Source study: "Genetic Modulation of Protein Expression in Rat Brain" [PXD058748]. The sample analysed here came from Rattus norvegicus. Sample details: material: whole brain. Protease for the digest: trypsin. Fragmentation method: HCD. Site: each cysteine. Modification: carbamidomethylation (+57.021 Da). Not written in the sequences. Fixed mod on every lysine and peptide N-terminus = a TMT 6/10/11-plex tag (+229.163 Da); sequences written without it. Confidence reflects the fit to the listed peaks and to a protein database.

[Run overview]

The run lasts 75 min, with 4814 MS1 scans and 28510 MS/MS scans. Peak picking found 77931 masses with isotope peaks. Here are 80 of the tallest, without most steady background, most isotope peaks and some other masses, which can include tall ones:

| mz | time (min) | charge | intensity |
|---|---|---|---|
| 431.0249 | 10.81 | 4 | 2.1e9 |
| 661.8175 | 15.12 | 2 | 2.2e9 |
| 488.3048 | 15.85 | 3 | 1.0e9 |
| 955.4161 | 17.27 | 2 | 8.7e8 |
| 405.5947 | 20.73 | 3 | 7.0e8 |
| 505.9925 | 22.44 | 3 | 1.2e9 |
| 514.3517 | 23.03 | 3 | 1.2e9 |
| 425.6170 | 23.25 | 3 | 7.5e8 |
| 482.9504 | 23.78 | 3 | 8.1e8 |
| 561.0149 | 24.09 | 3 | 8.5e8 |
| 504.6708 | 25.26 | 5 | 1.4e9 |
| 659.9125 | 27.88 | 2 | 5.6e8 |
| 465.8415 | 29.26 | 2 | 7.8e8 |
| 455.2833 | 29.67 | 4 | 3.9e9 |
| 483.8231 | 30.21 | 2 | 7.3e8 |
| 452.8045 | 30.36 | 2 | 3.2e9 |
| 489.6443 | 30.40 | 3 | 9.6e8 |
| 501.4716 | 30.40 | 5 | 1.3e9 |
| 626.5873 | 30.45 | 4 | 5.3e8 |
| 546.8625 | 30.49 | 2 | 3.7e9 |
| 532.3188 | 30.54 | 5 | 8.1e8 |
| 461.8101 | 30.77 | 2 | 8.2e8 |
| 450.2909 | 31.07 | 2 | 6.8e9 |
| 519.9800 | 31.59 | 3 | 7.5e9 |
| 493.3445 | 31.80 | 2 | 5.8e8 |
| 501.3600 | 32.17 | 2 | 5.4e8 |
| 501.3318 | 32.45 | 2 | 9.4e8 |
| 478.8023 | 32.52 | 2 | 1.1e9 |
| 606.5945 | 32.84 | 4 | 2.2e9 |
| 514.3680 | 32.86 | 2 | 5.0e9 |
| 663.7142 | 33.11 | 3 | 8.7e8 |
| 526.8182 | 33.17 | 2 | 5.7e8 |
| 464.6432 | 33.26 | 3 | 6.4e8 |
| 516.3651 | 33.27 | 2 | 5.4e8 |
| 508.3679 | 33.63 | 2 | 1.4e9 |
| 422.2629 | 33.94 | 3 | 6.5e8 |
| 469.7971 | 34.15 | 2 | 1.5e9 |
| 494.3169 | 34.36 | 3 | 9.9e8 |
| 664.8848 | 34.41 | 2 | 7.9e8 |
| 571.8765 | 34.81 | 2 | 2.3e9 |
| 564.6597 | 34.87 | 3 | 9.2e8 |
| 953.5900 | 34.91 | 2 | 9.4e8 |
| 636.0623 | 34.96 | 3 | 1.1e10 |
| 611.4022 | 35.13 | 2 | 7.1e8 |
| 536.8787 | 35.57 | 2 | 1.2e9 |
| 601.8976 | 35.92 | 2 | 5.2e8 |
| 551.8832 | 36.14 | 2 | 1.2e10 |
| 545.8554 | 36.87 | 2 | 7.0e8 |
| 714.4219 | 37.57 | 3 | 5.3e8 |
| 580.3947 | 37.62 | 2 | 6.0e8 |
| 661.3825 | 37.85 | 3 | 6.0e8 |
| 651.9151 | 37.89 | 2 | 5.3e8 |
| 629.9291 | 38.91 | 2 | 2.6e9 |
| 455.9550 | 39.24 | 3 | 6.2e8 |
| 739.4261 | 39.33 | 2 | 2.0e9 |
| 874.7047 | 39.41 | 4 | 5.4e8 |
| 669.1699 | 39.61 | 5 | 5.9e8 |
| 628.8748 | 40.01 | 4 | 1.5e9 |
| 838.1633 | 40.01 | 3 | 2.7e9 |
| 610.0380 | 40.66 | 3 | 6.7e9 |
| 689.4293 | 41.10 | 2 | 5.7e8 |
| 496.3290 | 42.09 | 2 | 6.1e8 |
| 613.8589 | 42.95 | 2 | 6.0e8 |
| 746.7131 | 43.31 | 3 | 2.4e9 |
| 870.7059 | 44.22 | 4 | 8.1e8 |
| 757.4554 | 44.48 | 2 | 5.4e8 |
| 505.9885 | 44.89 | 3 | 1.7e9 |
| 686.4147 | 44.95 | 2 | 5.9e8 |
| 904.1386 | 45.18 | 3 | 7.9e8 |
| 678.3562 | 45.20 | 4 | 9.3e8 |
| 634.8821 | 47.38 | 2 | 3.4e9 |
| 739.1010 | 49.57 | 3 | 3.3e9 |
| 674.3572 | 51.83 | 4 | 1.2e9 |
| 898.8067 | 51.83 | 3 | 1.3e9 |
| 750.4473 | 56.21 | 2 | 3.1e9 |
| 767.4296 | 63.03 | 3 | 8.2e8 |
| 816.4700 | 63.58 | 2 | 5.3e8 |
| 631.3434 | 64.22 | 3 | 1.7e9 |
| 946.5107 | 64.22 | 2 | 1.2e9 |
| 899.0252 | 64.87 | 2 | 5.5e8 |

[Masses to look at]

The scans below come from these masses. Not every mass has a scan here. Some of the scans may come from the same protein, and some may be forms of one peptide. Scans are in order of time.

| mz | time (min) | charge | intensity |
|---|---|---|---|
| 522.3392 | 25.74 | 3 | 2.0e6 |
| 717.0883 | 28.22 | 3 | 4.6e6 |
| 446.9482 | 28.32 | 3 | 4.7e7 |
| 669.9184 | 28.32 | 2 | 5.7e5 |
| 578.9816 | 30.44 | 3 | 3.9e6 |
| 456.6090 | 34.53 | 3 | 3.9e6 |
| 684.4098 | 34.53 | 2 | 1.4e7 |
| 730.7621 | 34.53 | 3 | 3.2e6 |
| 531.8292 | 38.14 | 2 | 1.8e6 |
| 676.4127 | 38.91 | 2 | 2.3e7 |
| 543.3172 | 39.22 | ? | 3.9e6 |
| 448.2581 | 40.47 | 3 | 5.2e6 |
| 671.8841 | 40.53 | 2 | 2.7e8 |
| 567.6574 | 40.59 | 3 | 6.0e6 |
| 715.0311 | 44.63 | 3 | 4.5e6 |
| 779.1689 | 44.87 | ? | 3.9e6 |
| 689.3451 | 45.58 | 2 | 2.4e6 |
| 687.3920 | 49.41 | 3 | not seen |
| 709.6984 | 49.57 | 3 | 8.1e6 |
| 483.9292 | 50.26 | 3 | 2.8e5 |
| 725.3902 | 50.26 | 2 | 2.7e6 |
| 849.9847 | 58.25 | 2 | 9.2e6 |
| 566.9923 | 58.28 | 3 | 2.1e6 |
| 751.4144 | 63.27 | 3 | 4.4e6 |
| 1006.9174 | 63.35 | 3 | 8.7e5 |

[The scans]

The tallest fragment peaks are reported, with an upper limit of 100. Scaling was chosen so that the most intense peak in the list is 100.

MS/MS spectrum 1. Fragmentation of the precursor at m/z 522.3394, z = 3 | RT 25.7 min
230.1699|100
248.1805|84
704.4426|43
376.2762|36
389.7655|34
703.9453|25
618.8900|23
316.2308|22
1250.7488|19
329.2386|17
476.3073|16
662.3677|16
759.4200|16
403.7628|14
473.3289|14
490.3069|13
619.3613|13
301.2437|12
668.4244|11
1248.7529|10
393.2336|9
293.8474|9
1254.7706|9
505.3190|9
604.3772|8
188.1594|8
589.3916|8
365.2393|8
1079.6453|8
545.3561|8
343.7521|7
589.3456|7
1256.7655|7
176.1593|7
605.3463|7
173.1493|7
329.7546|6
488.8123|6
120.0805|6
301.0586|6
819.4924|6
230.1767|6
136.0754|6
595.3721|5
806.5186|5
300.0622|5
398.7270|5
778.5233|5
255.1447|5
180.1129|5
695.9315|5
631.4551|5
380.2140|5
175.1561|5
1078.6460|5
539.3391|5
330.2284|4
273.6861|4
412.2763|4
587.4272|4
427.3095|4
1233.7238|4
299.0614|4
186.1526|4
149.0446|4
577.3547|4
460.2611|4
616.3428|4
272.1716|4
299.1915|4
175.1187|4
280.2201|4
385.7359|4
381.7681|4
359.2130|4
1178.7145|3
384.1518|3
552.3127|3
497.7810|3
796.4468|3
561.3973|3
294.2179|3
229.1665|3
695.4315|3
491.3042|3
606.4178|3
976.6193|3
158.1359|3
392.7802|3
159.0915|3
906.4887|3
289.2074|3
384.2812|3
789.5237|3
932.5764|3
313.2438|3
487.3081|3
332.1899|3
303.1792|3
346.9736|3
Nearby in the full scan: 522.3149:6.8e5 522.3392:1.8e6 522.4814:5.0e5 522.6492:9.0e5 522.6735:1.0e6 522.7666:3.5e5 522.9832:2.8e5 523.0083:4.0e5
Fragment assignments: 120.08 (imm. F), 230.17 (whole tag), 301.24 (a_1), 329.24 (b_1), 376.28 (y_1), 476.31 (b_2), 487.31 (y_2-H2O), 488.81 (y_4(2+)), 505.32 (y_2), 545.36 (y_5(2+)), 561.40 (a_3), 589.39 (b_3), 595.37 (b_6(2+)), 618.89 (y_6(2+)), 619.36 (y_3), 976.62 (y_4)
Matches:
* VFIKNEK (confidence 0.99)

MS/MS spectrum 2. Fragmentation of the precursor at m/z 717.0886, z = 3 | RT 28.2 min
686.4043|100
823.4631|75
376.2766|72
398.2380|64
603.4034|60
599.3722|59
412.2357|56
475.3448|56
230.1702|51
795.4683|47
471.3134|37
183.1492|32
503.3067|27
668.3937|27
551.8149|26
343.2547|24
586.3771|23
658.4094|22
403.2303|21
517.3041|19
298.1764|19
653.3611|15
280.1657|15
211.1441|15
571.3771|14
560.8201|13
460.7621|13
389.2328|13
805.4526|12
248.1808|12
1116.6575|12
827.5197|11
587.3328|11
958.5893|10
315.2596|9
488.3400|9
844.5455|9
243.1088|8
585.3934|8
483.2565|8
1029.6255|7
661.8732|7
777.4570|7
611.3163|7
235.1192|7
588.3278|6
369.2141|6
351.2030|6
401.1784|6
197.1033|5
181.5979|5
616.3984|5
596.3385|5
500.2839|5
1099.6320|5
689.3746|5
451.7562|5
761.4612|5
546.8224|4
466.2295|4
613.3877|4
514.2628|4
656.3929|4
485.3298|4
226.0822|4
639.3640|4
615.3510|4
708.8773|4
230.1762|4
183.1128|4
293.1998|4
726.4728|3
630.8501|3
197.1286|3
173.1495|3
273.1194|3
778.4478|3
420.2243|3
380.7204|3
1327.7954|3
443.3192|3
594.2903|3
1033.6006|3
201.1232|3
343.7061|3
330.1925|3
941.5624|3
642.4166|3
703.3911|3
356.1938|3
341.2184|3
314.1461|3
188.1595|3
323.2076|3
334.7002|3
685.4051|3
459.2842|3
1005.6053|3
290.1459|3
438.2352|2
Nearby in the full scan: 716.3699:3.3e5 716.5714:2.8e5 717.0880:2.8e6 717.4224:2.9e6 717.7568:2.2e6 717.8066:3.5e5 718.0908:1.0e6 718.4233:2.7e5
Fragment assignments: 183.11 (int. LS-H2O), 183.15 (int. PL-CO), 201.12 (int. LS), 211.14 (int. PL), 230.17 (whole tag), 235.12 (int. HP), 243.11 (int. NQ), 273.12 (int. SAN), 280.17 (int. PLS-H2O), 298.18 (int. PLS), 314.15 (int. ANQ), 315.26 (a_1), 341.22 (int. IQV), 343.25 (b_1), 356.19 (int. NQI), 369.21 (int. PLSA), 376.28 (y_1), 401.18 (int. SANQ), 403.23 (b_5-H2O(2+)), 412.24 (b_5(2+)), 443.32 (a_2), 451.76 (b_6-H2O(2+)), 460.76 (b_6(2+)), 471.31 (b_2), 475.34 (y_2), 483.26 (int. PLSAN), 517.30 (b_7(2+)), 551.81 (b_8-H2O(2+)), 560.82 (b_8(2+)), 571.38 (a_3), 585.39 (y_3-H2O), 586.38 (y_3-NH3), 587.33 (b_9-H2O(2+)), 596.34 (b_9(2+)), 599.37 (b_3), 603.40 (y_3), 611.32 (int. PLSANQ), 653.36 (b_10(2+)), 658.41 (a_4), 668.39 (b_4-H2O), 686.40 (b_4), 708.88 (b_11-NH3(2+)), 795.47 (a_5), 805.45 (b_5-H2O), 823.46 (b_5), 827.52 (y_5-NH3), 844.55 (y_5), 941.56 (y_6-NH3), 958.59 (y_6), 1005.61 (a_7), 1029.63 (y_7), 1033.60 (b_7), 1099.63 (y_8-NH3), 1116.66 (y_8)
Matches:
* LQQSHPLSANQIQVK (confidence 0.99)

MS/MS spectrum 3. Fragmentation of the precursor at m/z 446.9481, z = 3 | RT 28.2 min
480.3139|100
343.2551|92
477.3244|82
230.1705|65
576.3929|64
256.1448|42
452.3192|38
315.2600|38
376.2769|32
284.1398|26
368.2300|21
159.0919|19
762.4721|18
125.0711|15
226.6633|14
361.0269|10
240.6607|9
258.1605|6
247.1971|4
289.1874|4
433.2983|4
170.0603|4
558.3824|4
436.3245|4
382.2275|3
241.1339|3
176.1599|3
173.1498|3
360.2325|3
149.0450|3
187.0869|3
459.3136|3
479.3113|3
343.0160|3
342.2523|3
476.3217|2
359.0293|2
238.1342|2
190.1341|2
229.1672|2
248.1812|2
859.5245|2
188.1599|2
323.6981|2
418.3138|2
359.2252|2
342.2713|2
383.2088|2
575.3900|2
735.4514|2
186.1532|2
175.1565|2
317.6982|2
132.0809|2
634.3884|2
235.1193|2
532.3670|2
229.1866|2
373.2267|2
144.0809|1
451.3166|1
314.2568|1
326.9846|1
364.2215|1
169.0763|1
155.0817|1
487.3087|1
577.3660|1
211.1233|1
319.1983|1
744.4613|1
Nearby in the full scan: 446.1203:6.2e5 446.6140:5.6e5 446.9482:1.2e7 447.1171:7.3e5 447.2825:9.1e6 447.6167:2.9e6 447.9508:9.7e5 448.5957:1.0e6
Fragment assignments: 159.09 (imm. W), 230.17 (whole tag), 235.12 (int. HP), 240.66 (b_2(2+)), 256.14 (int. PW-CO), 284.14 (int. PW), 289.19 (b_3(2+)), 315.26 (a_1), 343.26 (b_1), 376.28 (y_1), 382.23 (b_4(2+)), 383.21 (int. PWV), 452.32 (a_2), 459.31 (y_2-H2O), 477.32 (y_2), 480.31 (b_2), 558.38 (y_3-H2O), 576.39 (y_3), 577.37 (b_3), 744.46 (y_4-H2O), 762.47 (y_4), 859.52 (y_5)
Matches:
* LHPWVTK (confidence 0.99)

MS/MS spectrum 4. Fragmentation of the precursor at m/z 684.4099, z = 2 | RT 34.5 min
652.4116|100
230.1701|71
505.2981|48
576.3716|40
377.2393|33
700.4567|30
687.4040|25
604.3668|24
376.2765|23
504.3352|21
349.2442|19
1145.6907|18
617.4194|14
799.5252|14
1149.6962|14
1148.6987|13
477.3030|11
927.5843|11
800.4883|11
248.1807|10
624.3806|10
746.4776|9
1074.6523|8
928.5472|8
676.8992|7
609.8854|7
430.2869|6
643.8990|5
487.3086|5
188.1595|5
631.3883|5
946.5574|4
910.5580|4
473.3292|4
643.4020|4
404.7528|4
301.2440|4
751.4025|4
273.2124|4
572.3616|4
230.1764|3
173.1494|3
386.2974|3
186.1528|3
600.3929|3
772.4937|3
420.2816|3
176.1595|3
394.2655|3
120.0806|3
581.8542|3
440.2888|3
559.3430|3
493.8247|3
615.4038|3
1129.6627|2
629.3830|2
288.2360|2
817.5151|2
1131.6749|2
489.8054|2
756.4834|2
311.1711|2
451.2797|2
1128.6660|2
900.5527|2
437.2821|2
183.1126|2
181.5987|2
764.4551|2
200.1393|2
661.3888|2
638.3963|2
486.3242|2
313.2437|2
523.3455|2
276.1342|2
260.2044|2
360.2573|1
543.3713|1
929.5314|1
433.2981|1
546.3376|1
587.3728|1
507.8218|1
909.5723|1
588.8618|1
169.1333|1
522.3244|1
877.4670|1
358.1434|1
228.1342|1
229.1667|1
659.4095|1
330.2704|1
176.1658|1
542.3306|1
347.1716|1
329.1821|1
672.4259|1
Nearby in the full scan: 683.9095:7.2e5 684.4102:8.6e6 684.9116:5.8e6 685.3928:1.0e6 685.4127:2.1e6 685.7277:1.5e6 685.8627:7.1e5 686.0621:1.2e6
Fragment assignments: 120.08 (imm. F), 230.17 (whole tag), 349.24 (a_1), 376.28 (y_1), 377.24 (b_1), 477.30 (a_2), 486.32 (y_2-H2O), 487.31 (y_2-NH3), 504.34 (y_2), 505.30 (b_2), 576.37 (a_3), 600.39 (y_3-NH3), 604.37 (b_3), 617.42 (y_3), 652.41 (parent-CH4SO(2+)), 687.40 (b_4-CH4SO), 700.46 (y_4-CH4SO), 751.40 (b_4), 764.46 (y_4), 799.53 (y_5-CH4SO), 800.49 (b_5-CH4SO), 927.58 (y_6-CH4SO), 928.55 (b_6-CH4SO)
Matches:
* FQVM(ox)IQK (confidence 0.99)

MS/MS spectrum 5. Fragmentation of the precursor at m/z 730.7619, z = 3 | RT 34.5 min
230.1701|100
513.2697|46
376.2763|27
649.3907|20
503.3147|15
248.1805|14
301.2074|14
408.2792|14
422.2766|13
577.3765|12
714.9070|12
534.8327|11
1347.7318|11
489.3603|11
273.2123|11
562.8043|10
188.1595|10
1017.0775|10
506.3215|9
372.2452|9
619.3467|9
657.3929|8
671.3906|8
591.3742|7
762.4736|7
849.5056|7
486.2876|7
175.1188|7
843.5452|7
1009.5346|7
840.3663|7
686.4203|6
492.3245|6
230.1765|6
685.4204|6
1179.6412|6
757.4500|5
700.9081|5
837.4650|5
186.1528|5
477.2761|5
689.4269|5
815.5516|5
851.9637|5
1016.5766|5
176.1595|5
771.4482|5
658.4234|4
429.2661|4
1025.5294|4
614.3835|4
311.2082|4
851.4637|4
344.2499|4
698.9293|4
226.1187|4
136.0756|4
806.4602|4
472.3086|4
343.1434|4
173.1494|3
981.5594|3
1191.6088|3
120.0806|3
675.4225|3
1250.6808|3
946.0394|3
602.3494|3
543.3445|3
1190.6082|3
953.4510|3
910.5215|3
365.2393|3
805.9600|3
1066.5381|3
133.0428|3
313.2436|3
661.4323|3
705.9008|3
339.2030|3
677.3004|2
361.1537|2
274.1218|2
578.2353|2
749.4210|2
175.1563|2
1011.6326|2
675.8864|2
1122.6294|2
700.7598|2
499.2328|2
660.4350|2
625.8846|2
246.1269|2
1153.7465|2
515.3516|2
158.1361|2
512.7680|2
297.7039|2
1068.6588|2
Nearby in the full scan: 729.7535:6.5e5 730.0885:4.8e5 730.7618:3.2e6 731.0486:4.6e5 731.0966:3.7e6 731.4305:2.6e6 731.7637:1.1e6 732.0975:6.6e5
Fragment assignments: 133.04 (imm. C(cam)), 226.12 (int. PAG), 230.17 (whole tag), 273.21 (a_1), 301.21 (b_1), 339.20 (int. PAGL), 343.14 (int. LCS-H2O), 344.25 (a_2), 361.15 (int. LCS), 372.25 (b_2), 376.28 (y_1), 422.28 (b_5(2+)), 429.27 (b_3), 472.31 (int. GGK), 486.29 (b_4), 489.36 (y_2), 499.23 (int. PAGLC), 506.32 (b_7(2+)), 534.83 (b_8(2+)), 543.34 (int. AGGK), 591.37 (b_9(2+)), 649.39 (y_3), 671.39 (b_10(2+)), 705.90 (b_11-H2O(2+)), 714.91 (b_11(2+)), 762.47 (y_4), 771.45 (b_12(2+)), 815.55 (a_5), 843.55 (b_5), 849.51 (y_5), 851.46 (b_13(2+)), 851.96 (b_13(2+) isotope), 1009.53 (y_6), 1011.63 (b_7), 1068.66 (b_8), 1122.63 (y_7), 1179.64 (y_8), 1250.68 (y_9), 1347.73 (y_10)
Matches:
* AAGGKPAGLCSLCLK (confidence 0.99)

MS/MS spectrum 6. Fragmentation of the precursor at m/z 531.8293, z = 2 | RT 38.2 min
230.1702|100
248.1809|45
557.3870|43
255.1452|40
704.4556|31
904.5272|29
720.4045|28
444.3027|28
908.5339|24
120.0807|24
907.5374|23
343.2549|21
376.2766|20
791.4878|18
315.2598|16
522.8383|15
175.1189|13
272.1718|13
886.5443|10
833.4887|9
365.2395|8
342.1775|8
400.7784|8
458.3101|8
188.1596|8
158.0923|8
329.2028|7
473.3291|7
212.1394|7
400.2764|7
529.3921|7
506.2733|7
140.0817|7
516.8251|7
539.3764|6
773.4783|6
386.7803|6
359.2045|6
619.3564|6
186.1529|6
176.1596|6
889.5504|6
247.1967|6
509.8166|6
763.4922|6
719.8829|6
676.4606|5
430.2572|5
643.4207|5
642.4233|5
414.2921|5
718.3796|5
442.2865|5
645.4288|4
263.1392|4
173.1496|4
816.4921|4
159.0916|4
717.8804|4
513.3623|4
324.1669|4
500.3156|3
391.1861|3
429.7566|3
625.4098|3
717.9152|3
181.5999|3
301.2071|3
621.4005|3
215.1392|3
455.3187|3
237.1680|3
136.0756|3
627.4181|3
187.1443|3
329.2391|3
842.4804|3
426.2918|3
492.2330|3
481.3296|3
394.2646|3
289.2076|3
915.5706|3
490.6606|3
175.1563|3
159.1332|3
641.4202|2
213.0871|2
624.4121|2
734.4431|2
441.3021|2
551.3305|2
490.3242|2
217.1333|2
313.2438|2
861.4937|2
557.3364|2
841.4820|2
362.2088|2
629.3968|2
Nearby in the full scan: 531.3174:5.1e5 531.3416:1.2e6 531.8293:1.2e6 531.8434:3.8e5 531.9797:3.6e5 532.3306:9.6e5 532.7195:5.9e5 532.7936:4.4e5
Fragment assignments: 120.08 (imm. F), 158.09 (y_1-NH3), 175.12 (y_1), 230.17 (whole tag), 255.15 (y_2-NH3), 272.17 (y_2), 315.26 (a_1), 342.18 (y_3-NH3), 343.25 (b_1), 359.20 (y_3), 362.21 (int. TLF), 426.29 (b_2-H2O), 444.30 (b_2), 506.27 (y_4), 529.39 (a_3), 539.38 (b_3-H2O), 557.39 (b_3), 619.36 (y_5), 676.46 (a_4), 704.46 (b_4), 720.40 (y_6), 763.49 (a_5), 773.48 (b_5-H2O), 791.49 (b_5)
Matches:
* ITLFSPR (confidence 0.99)

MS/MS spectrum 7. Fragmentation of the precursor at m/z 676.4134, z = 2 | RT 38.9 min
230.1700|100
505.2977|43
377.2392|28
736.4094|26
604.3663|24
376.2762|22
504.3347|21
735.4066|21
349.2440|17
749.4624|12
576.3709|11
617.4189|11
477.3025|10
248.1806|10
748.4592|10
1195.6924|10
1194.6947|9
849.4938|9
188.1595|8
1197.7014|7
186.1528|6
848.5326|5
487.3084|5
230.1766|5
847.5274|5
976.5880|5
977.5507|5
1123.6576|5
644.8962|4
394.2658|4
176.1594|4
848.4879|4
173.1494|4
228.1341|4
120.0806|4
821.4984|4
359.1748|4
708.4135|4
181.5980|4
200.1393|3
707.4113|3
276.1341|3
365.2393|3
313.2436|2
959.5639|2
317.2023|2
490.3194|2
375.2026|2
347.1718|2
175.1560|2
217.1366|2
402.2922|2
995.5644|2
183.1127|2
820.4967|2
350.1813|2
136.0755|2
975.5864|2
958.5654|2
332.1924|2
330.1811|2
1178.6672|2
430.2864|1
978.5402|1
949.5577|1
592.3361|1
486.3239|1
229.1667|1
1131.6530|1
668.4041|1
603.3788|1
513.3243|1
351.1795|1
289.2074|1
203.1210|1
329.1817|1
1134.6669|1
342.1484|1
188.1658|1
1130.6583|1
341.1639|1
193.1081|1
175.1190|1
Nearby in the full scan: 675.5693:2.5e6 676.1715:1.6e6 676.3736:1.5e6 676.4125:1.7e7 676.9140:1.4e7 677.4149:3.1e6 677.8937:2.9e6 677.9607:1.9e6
Against scan 4, this peptide measures about 15.99 Da lighter. The peaks in common include that scan's b_1, b_2, b_3, y_1, y_2 and y_3. Moved by the same mass: scan 4's b_4 to 735.41, y_4 to 748.46.
Fragment assignments: 120.08 (imm. F), 200.14 (int. QV-CO), 228.13 (int. QV), 230.17 (whole tag), 349.24 (a_1), 359.17 (int. QVM), 376.28 (y_1), 377.24 (b_1), 477.30 (a_2), 486.32 (y_2-H2O), 487.31 (y_2-NH3), 504.33 (y_2), 505.30 (b_2), 576.37 (a_3), 604.37 (b_3), 617.42 (y_3), 707.41 (a_4), 735.41 (b_4), 748.46 (y_4), 820.50 (a_5), 847.53 (y_5), 848.49 (b_5), 958.57 (y_6-NH3), 975.59 (y_6)
Matches:
* FQVMIQK (confidence 0.99)

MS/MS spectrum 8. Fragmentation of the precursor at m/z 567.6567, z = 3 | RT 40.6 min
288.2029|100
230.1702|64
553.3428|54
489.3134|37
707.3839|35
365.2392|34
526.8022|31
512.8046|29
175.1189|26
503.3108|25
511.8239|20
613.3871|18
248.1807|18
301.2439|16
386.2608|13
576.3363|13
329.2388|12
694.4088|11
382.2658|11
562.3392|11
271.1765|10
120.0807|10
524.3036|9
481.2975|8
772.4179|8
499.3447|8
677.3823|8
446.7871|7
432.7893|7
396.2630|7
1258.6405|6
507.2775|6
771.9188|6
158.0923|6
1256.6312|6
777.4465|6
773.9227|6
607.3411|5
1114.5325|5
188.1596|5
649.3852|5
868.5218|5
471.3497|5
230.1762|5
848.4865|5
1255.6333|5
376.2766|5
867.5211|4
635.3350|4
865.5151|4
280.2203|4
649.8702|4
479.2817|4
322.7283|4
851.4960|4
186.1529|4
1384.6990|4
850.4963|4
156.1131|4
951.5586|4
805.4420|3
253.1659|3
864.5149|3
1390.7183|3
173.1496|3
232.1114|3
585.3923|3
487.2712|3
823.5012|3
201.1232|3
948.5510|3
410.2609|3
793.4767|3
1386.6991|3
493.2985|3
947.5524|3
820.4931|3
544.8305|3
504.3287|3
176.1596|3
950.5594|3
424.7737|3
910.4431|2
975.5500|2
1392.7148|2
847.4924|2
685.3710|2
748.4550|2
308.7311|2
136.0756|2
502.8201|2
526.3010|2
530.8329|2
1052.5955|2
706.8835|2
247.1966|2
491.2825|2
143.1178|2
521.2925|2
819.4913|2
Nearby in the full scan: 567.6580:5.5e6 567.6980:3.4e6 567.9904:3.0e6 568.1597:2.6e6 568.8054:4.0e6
Fragment assignments: 120.08 (imm. F), 158.09 (y_1-NH3), 175.12 (y_1), 230.17 (whole tag), 271.18 (y_2-NH3), 288.20 (y_2), 322.73 (b_2(2+)), 396.26 (b_3(2+)), 446.79 (b_4(2+)), 526.80 (b_5(2+)), 576.34 (b_6(2+)), 649.87 (b_7(2+)), 707.38 (b_8(2+)), 910.44 (y_7), 1052.60 (b_5), 1114.53 (y_9)
Matches:
* KGFTCVFDLR (confidence 0.99)

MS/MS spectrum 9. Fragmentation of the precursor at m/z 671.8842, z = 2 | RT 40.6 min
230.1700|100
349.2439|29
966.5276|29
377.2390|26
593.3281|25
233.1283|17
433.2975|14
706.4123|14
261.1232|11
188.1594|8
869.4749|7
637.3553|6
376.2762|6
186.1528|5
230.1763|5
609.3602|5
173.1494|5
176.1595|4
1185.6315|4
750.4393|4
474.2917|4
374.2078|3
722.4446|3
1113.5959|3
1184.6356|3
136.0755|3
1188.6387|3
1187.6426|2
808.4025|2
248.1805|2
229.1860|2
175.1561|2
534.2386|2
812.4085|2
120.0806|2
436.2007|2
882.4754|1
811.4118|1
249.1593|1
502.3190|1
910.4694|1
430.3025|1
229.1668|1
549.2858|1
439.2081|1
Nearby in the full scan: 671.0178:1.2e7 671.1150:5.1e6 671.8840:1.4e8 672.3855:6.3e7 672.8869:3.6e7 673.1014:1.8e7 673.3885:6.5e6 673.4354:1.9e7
Fragment assignments: 120.08 (imm. F), 136.08 (imm. Y), 230.17 (whole tag), 233.13 (int. PY-CO), 261.12 (int. PY), 349.24 (a_1), 374.21 (int. PYL), 376.28 (y_1), 377.24 (b_1), 433.30 (y_2), 474.29 (b_2), 534.24 (int. PYLC), 593.33 (y_3), 609.36 (a_3), 637.36 (b_3), 706.41 (y_4), 722.44 (a_4), 750.44 (b_4), 869.47 (y_5), 882.48 (a_5), 910.47 (b_5), 966.53 (y_6)
Matches:
* FPYLCGK (confidence 0.99)

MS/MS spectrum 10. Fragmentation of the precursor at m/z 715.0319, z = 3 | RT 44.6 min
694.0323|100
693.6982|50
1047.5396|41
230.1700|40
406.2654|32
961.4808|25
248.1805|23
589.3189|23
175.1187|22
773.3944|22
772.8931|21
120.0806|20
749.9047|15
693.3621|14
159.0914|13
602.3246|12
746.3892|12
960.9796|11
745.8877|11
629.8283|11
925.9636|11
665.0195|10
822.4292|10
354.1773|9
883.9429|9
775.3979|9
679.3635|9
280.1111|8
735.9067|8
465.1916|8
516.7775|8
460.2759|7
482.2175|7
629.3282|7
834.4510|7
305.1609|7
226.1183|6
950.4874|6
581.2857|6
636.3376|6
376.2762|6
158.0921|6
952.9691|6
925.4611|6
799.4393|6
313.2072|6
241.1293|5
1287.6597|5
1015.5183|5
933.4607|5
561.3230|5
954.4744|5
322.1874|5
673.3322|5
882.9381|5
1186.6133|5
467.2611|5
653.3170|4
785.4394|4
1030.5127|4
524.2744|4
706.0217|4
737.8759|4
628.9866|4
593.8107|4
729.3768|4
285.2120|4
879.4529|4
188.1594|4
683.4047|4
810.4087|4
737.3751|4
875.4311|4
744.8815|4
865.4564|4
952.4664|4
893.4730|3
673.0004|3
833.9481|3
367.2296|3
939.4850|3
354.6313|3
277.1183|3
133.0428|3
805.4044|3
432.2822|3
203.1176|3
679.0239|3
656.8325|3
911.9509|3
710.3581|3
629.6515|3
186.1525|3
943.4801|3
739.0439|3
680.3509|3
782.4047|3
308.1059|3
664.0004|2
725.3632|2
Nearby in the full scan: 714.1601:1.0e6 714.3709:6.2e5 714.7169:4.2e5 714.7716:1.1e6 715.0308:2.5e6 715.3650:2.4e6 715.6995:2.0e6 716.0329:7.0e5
Fragment assignments: 120.08 (imm. F), 133.04 (imm. C(cam)), 158.09 (y_1-NH3), 159.09 (imm. W), 175.12 (y_1), 230.17 (whole tag), 305.16 (y_2-NH3), 322.19 (y_2), 354.18 (int. PQQ), 460.28 (b_2-CH4SO), 465.19 (y_3-NH3), 467.26 (int. PQQL), 482.22 (y_3), 524.27 (b_2), 581.29 (y_4), 589.32 (b_3-CH4SO), 593.81 (y_9-NH3(2+)), 602.32 (y_9(2+)), 653.32 (b_3), 693.70 (parent-CH4SO(3+)), 694.03 (parent-CH4SO(3+) isotope), 725.36 (b_9(2+)), 737.38 (y_11-NH3(2+)), 737.88 (y_11-NH3(2+) isotope), 745.89 (y_11(2+)), 746.39 (y_11(2+) isotope), 772.89 (b_10-H2O(2+)), 773.39 (b_10-NH3(2+)), 775.40 (b_4-CH4SO), 805.40 (y_6-NH3), 810.41 (y_12(2+)), 822.43 (y_6), 875.43 (y_13-NH3(2+)), 883.94 (y_13(2+)), 933.46 (y_7-NH3), 950.49 (y_7), 1030.51 (y_8-NH3), 1047.54 (y_8), 1186.61 (y_9-NH3), 1287.66 (y_10-NH3)
Matches:
* M(ox)FEWTRPQQLVCFR (confidence 0.99)

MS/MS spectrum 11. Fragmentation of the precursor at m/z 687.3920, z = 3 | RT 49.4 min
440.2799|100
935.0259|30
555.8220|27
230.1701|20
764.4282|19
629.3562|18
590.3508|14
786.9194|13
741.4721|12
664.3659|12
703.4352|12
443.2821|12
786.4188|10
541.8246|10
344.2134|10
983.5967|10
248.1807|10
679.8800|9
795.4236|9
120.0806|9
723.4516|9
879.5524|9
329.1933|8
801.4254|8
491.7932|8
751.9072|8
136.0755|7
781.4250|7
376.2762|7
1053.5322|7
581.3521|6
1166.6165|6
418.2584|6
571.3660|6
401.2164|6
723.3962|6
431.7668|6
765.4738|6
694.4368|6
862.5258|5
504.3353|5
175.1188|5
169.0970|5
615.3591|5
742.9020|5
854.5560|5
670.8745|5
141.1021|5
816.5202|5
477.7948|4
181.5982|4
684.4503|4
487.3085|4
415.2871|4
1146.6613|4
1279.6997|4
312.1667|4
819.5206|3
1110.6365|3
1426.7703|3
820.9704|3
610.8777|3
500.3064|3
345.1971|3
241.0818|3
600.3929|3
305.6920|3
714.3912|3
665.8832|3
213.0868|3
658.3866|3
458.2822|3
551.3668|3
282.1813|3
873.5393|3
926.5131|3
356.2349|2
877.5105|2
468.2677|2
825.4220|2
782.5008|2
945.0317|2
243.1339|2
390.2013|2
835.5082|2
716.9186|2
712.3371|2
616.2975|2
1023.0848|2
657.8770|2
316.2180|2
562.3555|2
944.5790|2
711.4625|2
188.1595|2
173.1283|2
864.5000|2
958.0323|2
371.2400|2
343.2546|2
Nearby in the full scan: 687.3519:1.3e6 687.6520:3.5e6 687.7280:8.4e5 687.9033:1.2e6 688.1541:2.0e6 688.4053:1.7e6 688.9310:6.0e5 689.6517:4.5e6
Fragment assignments: 136.08 (imm. Y), 230.17 (whole tag), 345.20 (b_1), 376.28 (y_1), 401.22 (y_4(2+)), 458.28 (b_2), 487.31 (y_2-NH3), 504.34 (y_2), 571.37 (b_3), 664.37 (y_3), 684.45 (b_4), 741.47 (b_5), 801.43 (y_4), 854.56 (b_6), 983.60 (b_7), 1146.66 (b_8)
Matches:
* DIILGLEYLHCQK (confidence 0.99)

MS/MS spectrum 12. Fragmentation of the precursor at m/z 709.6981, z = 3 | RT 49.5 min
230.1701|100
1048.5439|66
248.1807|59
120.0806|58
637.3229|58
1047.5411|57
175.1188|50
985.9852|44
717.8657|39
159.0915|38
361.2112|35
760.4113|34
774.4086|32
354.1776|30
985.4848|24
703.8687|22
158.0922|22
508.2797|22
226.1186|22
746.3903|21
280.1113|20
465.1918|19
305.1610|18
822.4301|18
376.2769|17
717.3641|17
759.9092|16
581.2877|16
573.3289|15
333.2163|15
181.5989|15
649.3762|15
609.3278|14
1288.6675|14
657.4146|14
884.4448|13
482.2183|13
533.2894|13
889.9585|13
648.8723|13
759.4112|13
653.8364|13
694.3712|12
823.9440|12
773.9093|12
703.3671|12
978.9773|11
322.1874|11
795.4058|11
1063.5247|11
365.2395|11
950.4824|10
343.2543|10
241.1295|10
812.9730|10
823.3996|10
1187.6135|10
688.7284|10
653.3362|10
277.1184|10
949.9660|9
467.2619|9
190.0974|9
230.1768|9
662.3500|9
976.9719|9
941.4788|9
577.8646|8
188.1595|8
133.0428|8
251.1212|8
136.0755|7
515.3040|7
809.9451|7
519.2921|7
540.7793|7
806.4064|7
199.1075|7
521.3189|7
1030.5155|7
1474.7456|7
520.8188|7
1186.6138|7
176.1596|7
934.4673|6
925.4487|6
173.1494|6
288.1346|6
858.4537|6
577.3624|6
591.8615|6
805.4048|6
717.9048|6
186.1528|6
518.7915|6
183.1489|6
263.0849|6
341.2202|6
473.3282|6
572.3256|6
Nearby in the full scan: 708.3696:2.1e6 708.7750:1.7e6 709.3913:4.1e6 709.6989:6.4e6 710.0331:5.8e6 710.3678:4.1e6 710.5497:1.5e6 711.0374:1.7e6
Against scan 10, the neutral mass is about 16.00 Da lighter. Recurring here: scan 10's y_1, y_2, y_3, y_4, y_6, y_7 and y_8. Moved by the same mass, divided by the ion's charge: that scan's b_2 to 508.28, b_3 to 637.32, b_9(2+) to 717.36.
Fragment assignments: 120.08 (imm. F), 133.04 (imm. C(cam)), 158.09 (y_1-NH3), 159.09 (imm. W), 175.12 (y_1), 230.17 (whole tag), 305.16 (y_2-NH3), 322.19 (y_2), 333.22 (a_1), 341.22 (int. QLV), 354.18 (int. PQQ), 361.21 (b_1), 465.19 (y_3-NH3), 467.26 (int. PQQL), 482.22 (y_3), 508.28 (b_2), 540.78 (b_6(2+)), 581.29 (y_4), 609.33 (a_3), 637.32 (b_3), 653.34 (b_8(2+)), 653.84 (b_8(2+) isotope), 694.37 (y_5), 717.36 (b_9(2+)), 773.91 (b_10(2+)), 795.41 (a_4), 822.43 (y_6), 823.40 (b_4), 950.48 (y_7), 1030.52 (y_8-NH3), 1047.54 (y_8), 1048.54 (y_8 isotope), 1063.52 (b_6-NH3), 1186.61 (y_9-NH3)
Matches:
* MFEWTRPQQLVCFR (confidence 0.99)

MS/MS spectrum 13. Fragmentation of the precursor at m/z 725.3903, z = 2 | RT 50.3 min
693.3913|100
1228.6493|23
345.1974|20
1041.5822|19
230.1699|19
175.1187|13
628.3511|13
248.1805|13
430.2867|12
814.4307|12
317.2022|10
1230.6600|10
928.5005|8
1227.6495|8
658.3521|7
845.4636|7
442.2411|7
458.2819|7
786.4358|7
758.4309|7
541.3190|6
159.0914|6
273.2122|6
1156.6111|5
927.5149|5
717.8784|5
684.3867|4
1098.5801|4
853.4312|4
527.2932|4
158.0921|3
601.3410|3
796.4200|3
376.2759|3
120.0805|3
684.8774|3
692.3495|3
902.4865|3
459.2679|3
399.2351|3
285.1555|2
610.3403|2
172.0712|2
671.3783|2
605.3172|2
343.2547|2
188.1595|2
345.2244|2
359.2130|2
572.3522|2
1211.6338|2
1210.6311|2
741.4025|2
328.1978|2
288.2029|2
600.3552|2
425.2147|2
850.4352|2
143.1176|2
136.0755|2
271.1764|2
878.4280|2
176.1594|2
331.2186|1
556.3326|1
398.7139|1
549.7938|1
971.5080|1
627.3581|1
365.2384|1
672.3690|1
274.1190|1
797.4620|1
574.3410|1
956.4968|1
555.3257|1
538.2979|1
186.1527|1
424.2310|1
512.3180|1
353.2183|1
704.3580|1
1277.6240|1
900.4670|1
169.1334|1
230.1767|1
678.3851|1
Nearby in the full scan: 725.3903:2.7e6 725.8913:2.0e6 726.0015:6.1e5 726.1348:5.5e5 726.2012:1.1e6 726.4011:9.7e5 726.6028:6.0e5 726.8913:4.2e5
Fragment assignments: 158.09 (y_1-NH3), 159.09 (imm. W), 175.12 (y_1), 230.17 (whole tag), 271.18 (y_2-NH3), 285.16 (int. ING), 288.20 (y_2), 317.20 (a_1), 328.20 (y_3-NH3), 345.20 (b_1), 345.22 (y_3), 430.29 (a_2), 442.24 (y_4-NH3), 458.28 (b_2), 459.27 (y_4), 541.32 (b_3-CH4SO), 555.33 (y_5-NH3), 572.35 (y_5), 605.32 (b_3), 628.35 (b_4-CH4SO), 692.35 (b_4), 693.39 (parent-CH4SO(2+)), 741.40 (y_6-NH3), 758.43 (y_6), 814.43 (b_5-CH4SO), 845.46 (y_7), 850.44 (a_5), 878.43 (b_5), 927.51 (b_6-CH4SO), 928.50 (y_8-CH4SO), 1041.58 (y_9-CH4SO), 1098.58 (b_8-CH4SO)
Matches:
* DLM(ox)SWINGIR (confidence 0.99)

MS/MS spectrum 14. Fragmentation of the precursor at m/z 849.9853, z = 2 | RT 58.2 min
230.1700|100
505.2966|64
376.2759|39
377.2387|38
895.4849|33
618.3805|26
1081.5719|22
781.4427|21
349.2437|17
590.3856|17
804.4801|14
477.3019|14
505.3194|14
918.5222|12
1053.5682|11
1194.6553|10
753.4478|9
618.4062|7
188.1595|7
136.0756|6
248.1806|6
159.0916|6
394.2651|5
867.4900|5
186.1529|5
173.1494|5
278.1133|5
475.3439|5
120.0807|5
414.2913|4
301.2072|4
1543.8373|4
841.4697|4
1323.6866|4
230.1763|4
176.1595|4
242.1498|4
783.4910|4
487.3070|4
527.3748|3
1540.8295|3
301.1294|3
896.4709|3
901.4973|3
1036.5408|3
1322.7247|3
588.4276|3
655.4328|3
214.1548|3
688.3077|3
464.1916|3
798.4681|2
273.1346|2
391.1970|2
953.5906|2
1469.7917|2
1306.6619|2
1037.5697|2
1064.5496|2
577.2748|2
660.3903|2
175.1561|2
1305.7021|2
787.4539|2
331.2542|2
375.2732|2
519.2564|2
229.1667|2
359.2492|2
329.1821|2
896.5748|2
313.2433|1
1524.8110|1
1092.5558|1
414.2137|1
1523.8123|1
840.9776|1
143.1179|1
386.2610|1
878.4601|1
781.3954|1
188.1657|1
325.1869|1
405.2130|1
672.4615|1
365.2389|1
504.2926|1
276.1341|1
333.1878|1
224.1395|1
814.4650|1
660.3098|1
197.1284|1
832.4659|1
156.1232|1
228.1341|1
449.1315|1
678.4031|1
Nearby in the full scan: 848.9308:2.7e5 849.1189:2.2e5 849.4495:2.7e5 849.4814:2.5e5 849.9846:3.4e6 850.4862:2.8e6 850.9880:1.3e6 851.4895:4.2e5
Fragment assignments: 120.08 (imm. F), 136.08 (imm. Y), 159.09 (imm. W), 214.15 (int. QL-CO), 230.17 (whole tag), 242.15 (int. QL), 273.13 (int. NW-CO), 278.11 (int. YN), 301.13 (int. NW), 349.24 (a_1), 359.25 (y_1-NH3), 376.28 (y_1), 377.24 (b_1), 391.20 (int. LYN), 405.21 (int. QLY), 414.21 (int. NWL), 464.19 (int. YNW), 477.30 (a_2), 487.31 (y_2-H2O), 505.30 (b_2), 505.32 (y_2), 519.26 (int. QLYN), 577.27 (int. LYNW), 590.39 (a_3), 618.38 (b_3), 618.41 (y_3), 753.45 (a_4), 781.44 (b_4), 787.45 (y_4-NH3), 804.48 (y_4), 840.98 (parent-H2O(2+)), 841.47 (parent-NH3(2+)), 867.49 (a_5), 878.46 (b_5-NH3), 895.48 (b_5), 901.50 (y_5-NH3), 918.52 (y_5), 1053.57 (a_6), 1064.55 (b_6-NH3), 1081.57 (b_6), 1194.66 (b_7), 1306.66 (b_8-NH3), 1322.72 (y_8), 1323.69 (b_8)
Matches:
* FQLYNWLEK (confidence 0.99)

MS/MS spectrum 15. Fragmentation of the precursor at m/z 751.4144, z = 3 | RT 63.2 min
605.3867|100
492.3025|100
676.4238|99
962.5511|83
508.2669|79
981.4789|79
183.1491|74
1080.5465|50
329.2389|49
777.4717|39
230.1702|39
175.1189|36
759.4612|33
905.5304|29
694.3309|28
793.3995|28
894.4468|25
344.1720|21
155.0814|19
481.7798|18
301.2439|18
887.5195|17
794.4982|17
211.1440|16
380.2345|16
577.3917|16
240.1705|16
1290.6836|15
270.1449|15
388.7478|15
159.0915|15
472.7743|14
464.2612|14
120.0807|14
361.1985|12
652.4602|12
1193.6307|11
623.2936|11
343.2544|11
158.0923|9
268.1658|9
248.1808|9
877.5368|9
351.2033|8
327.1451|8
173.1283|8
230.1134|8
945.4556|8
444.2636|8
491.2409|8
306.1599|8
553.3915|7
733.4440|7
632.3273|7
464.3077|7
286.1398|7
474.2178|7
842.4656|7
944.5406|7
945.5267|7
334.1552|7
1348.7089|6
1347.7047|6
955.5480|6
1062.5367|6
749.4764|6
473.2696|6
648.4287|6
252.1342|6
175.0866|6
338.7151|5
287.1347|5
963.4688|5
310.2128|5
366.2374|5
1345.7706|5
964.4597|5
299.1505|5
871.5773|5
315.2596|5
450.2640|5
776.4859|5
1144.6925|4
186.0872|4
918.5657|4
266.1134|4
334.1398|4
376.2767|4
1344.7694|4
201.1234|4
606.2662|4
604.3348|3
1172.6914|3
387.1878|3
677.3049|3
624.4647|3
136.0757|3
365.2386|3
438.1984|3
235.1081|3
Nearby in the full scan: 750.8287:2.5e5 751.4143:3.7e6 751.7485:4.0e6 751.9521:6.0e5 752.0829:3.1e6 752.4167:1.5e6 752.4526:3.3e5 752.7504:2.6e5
Fragment assignments: 120.08 (imm. F), 136.08 (imm. Y), 155.08 (int. GP), 158.09 (y_1-NH3), 159.09 (imm. W), 173.13 (int. TV-CO), 175.12 (y_1), 183.15 (int. PI-CO), 186.09 (int. QG), 201.12 (int. TV), 211.14 (int. PI), 230.11 (int. TQ), 230.17 (whole tag), 268.17 (int. GPI), 286.14 (int. VAD), 287.13 (int. TQG), 301.24 (a_1), 306.16 (int. FW-CO), 310.21 (int. PIV), 329.24 (b_1), 334.14 (int. ADF), 334.16 (int. FW), 344.17 (y_2-NH3), 361.20 (y_2), 387.19 (int. TVAD), 464.31 (a_2), 491.24 (y_8(2+)), 492.30 (b_2), 508.27 (y_3), 577.39 (a_3), 605.39 (b_3), 606.27 (y_4-NH3), 623.29 (y_4), 648.43 (a_4), 676.42 (b_4), 677.30 (y_5-NH3), 694.33 (y_5), 749.48 (a_5), 759.46 (b_5-H2O), 777.47 (b_5), 793.40 (y_6), 877.54 (a_6), 887.52 (b_6-H2O), 894.45 (y_7), 905.53 (b_6), 944.54 (b_7-H2O), 945.53 (b_7-NH3), 962.55 (b_7), 963.47 (y_8-H2O), 964.46 (y_8-NH3), 981.48 (y_8), 1062.54 (y_9-H2O), 1080.55 (y_9), 1172.69 (b_9), 1193.63 (y_10), 1290.68 (y_11), 1347.70 (y_12), 1348.71 (y_12 isotope)
Matches:
* VYIATQGPIVSTVADFWR (confidence 0.99)
Likely co-fragmented peptide: ECLPLIIFLR, charge 2, m/z 751.95; its peaks: 632.33 (b_3), 842.47 (b_5), 871.58 (y_7), 955.55 (b_6), 1144.69 (y_9)

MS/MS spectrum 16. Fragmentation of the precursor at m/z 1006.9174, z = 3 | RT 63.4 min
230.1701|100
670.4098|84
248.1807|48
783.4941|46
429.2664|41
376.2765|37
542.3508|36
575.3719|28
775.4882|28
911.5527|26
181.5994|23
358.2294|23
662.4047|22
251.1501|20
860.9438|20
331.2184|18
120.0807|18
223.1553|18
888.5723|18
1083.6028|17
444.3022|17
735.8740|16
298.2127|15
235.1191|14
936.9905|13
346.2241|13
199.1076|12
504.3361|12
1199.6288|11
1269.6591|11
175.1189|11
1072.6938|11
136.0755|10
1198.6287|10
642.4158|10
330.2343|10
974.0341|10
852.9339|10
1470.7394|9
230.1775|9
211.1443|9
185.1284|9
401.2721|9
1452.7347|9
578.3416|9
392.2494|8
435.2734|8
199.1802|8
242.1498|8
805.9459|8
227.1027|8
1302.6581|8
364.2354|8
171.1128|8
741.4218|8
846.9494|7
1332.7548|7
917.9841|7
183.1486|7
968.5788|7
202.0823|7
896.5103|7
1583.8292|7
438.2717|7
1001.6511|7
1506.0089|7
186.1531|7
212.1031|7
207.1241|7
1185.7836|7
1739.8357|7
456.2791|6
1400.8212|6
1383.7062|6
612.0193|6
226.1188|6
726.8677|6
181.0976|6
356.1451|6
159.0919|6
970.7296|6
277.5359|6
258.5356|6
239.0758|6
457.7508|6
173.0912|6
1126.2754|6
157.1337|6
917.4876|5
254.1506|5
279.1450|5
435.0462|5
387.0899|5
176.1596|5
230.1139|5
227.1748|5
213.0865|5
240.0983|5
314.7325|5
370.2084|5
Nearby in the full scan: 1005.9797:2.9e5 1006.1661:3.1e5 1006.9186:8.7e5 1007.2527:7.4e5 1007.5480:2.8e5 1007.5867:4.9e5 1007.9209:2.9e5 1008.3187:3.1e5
Fragment assignments: 157.13 (int. AL-CO), 185.13 (int. AL), 199.18 (int. LL-CO), 202.08 (int. NS), 223.16 (int. LH-CO), 227.17 (int. LL), 230.17 (whole tag), 242.15 (int. LQ), 251.15 (int. LH), 298.21 (int. LLA), 330.23 (a_1), 358.23 (b_1), 364.24 (int. LHL), 370.21 (int. QLQ), 376.28 (y_1), 401.27 (a_2), 429.27 (b_2), 435.27 (int. HLLA), 504.34 (y_2), 542.35 (b_3), 575.37 (y_3), 642.42 (a_4), 662.40 (y_4), 670.41 (b_4), 775.49 (y_5), 783.49 (b_5), 860.94 (b_14(2+)), 888.57 (y_6), 911.55 (b_6), 917.49 (b_15(2+)), 917.98 (b_15(2+) isotope), 968.58 (b_7), 974.03 (b_16(2+)), 1001.65 (y_7), 1072.69 (y_8), 1083.60 (b_8), 1185.78 (y_9), 1198.63 (b_9), 1199.63 (b_9 isotope), 1269.66 (b_10), 1383.71 (b_11), 1452.73 (b_12-H2O), 1470.74 (b_12), 1583.83 (b_13)
Matches:
* QALQLQGDDANSLHLLALLLSAQK (confidence 0.99)

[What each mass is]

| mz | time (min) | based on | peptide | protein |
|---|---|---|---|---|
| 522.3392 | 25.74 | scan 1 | VFIKNEK | Ppa1 |
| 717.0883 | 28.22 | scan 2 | LQQSHPLSANQIQVK | Sptan1 |
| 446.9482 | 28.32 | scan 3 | LHPWVTK | Camkk1 |
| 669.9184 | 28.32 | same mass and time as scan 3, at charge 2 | LHPWVTK | Camkk1 |
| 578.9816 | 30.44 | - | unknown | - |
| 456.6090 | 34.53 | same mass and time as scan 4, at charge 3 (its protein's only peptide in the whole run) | FQVM(ox)IQK | Trappc6b (rests on one peptide) |
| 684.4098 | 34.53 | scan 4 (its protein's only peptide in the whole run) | FQVM(ox)IQK | Trappc6b (rests on one peptide) |
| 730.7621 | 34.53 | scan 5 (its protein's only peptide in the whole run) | AAGGKPAGLCSLCLK | Srcin1 (rests on one peptide) |
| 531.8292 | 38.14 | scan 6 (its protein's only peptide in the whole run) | ITLFSPR | Tyw5 (rests on one peptide) |
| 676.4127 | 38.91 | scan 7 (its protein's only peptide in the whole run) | FQVMIQK | Trappc6b (rests on one peptide) |
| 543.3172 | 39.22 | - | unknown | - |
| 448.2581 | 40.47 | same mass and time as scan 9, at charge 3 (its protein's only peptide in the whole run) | FPYLCGK | Slc6a1 (rests on one peptide) |
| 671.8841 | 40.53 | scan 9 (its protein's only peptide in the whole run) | FPYLCGK | Slc6a1 (rests on one peptide) |
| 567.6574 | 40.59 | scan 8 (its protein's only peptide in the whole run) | KGFTCVFDLR | Dmxl1 (rests on one peptide) |
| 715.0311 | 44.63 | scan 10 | M(ox)FEWTRPQQLVCFR | Dmxl2 |
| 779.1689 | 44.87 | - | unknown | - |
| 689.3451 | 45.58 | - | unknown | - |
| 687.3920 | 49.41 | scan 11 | DIILGLEYLHCQK | Camkk1 |
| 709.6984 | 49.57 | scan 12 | MFEWTRPQQLVCFR | Dmxl2 |
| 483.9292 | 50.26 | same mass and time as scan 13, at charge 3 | DLM(ox)SWINGIR | Sptan1 |
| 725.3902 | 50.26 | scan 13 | DLM(ox)SWINGIR | Sptan1 |
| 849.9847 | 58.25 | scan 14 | FQLYNWLEK | Dmxl2 |
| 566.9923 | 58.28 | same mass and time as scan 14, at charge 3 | FQLYNWLEK | Dmxl2 |
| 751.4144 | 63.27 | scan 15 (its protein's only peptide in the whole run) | VYIATQGPIVSTVADFWR | Ptpn5 (rests on one peptide) |
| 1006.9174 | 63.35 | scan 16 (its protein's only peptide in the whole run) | QALQLQGDDANSLHLLALLLSAQK | Ttc7b (rests on one peptide) |

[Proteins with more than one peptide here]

- Scans 2 and 13: 2 peptides of Spectrin alpha chain, non-erythrocytic 1 (Sptan1, P16086). These scans cover residues 321-335 and 1350-1359 of its 2472 residues.
- Scans 3 and 11: 2 peptides of Calcium/calmodulin-dependent protein kinase kinase 1 (Camkk1, P97756). These scans cover residues 258-270 and 405-411 of its 505 residues.
- Scans 10, 12 and 14: 2 peptides of Dmx-like 2 (Dmxl2, F1M3W5). These scans cover residues 2068-2076 and 2809-2822 of its 3056 residues.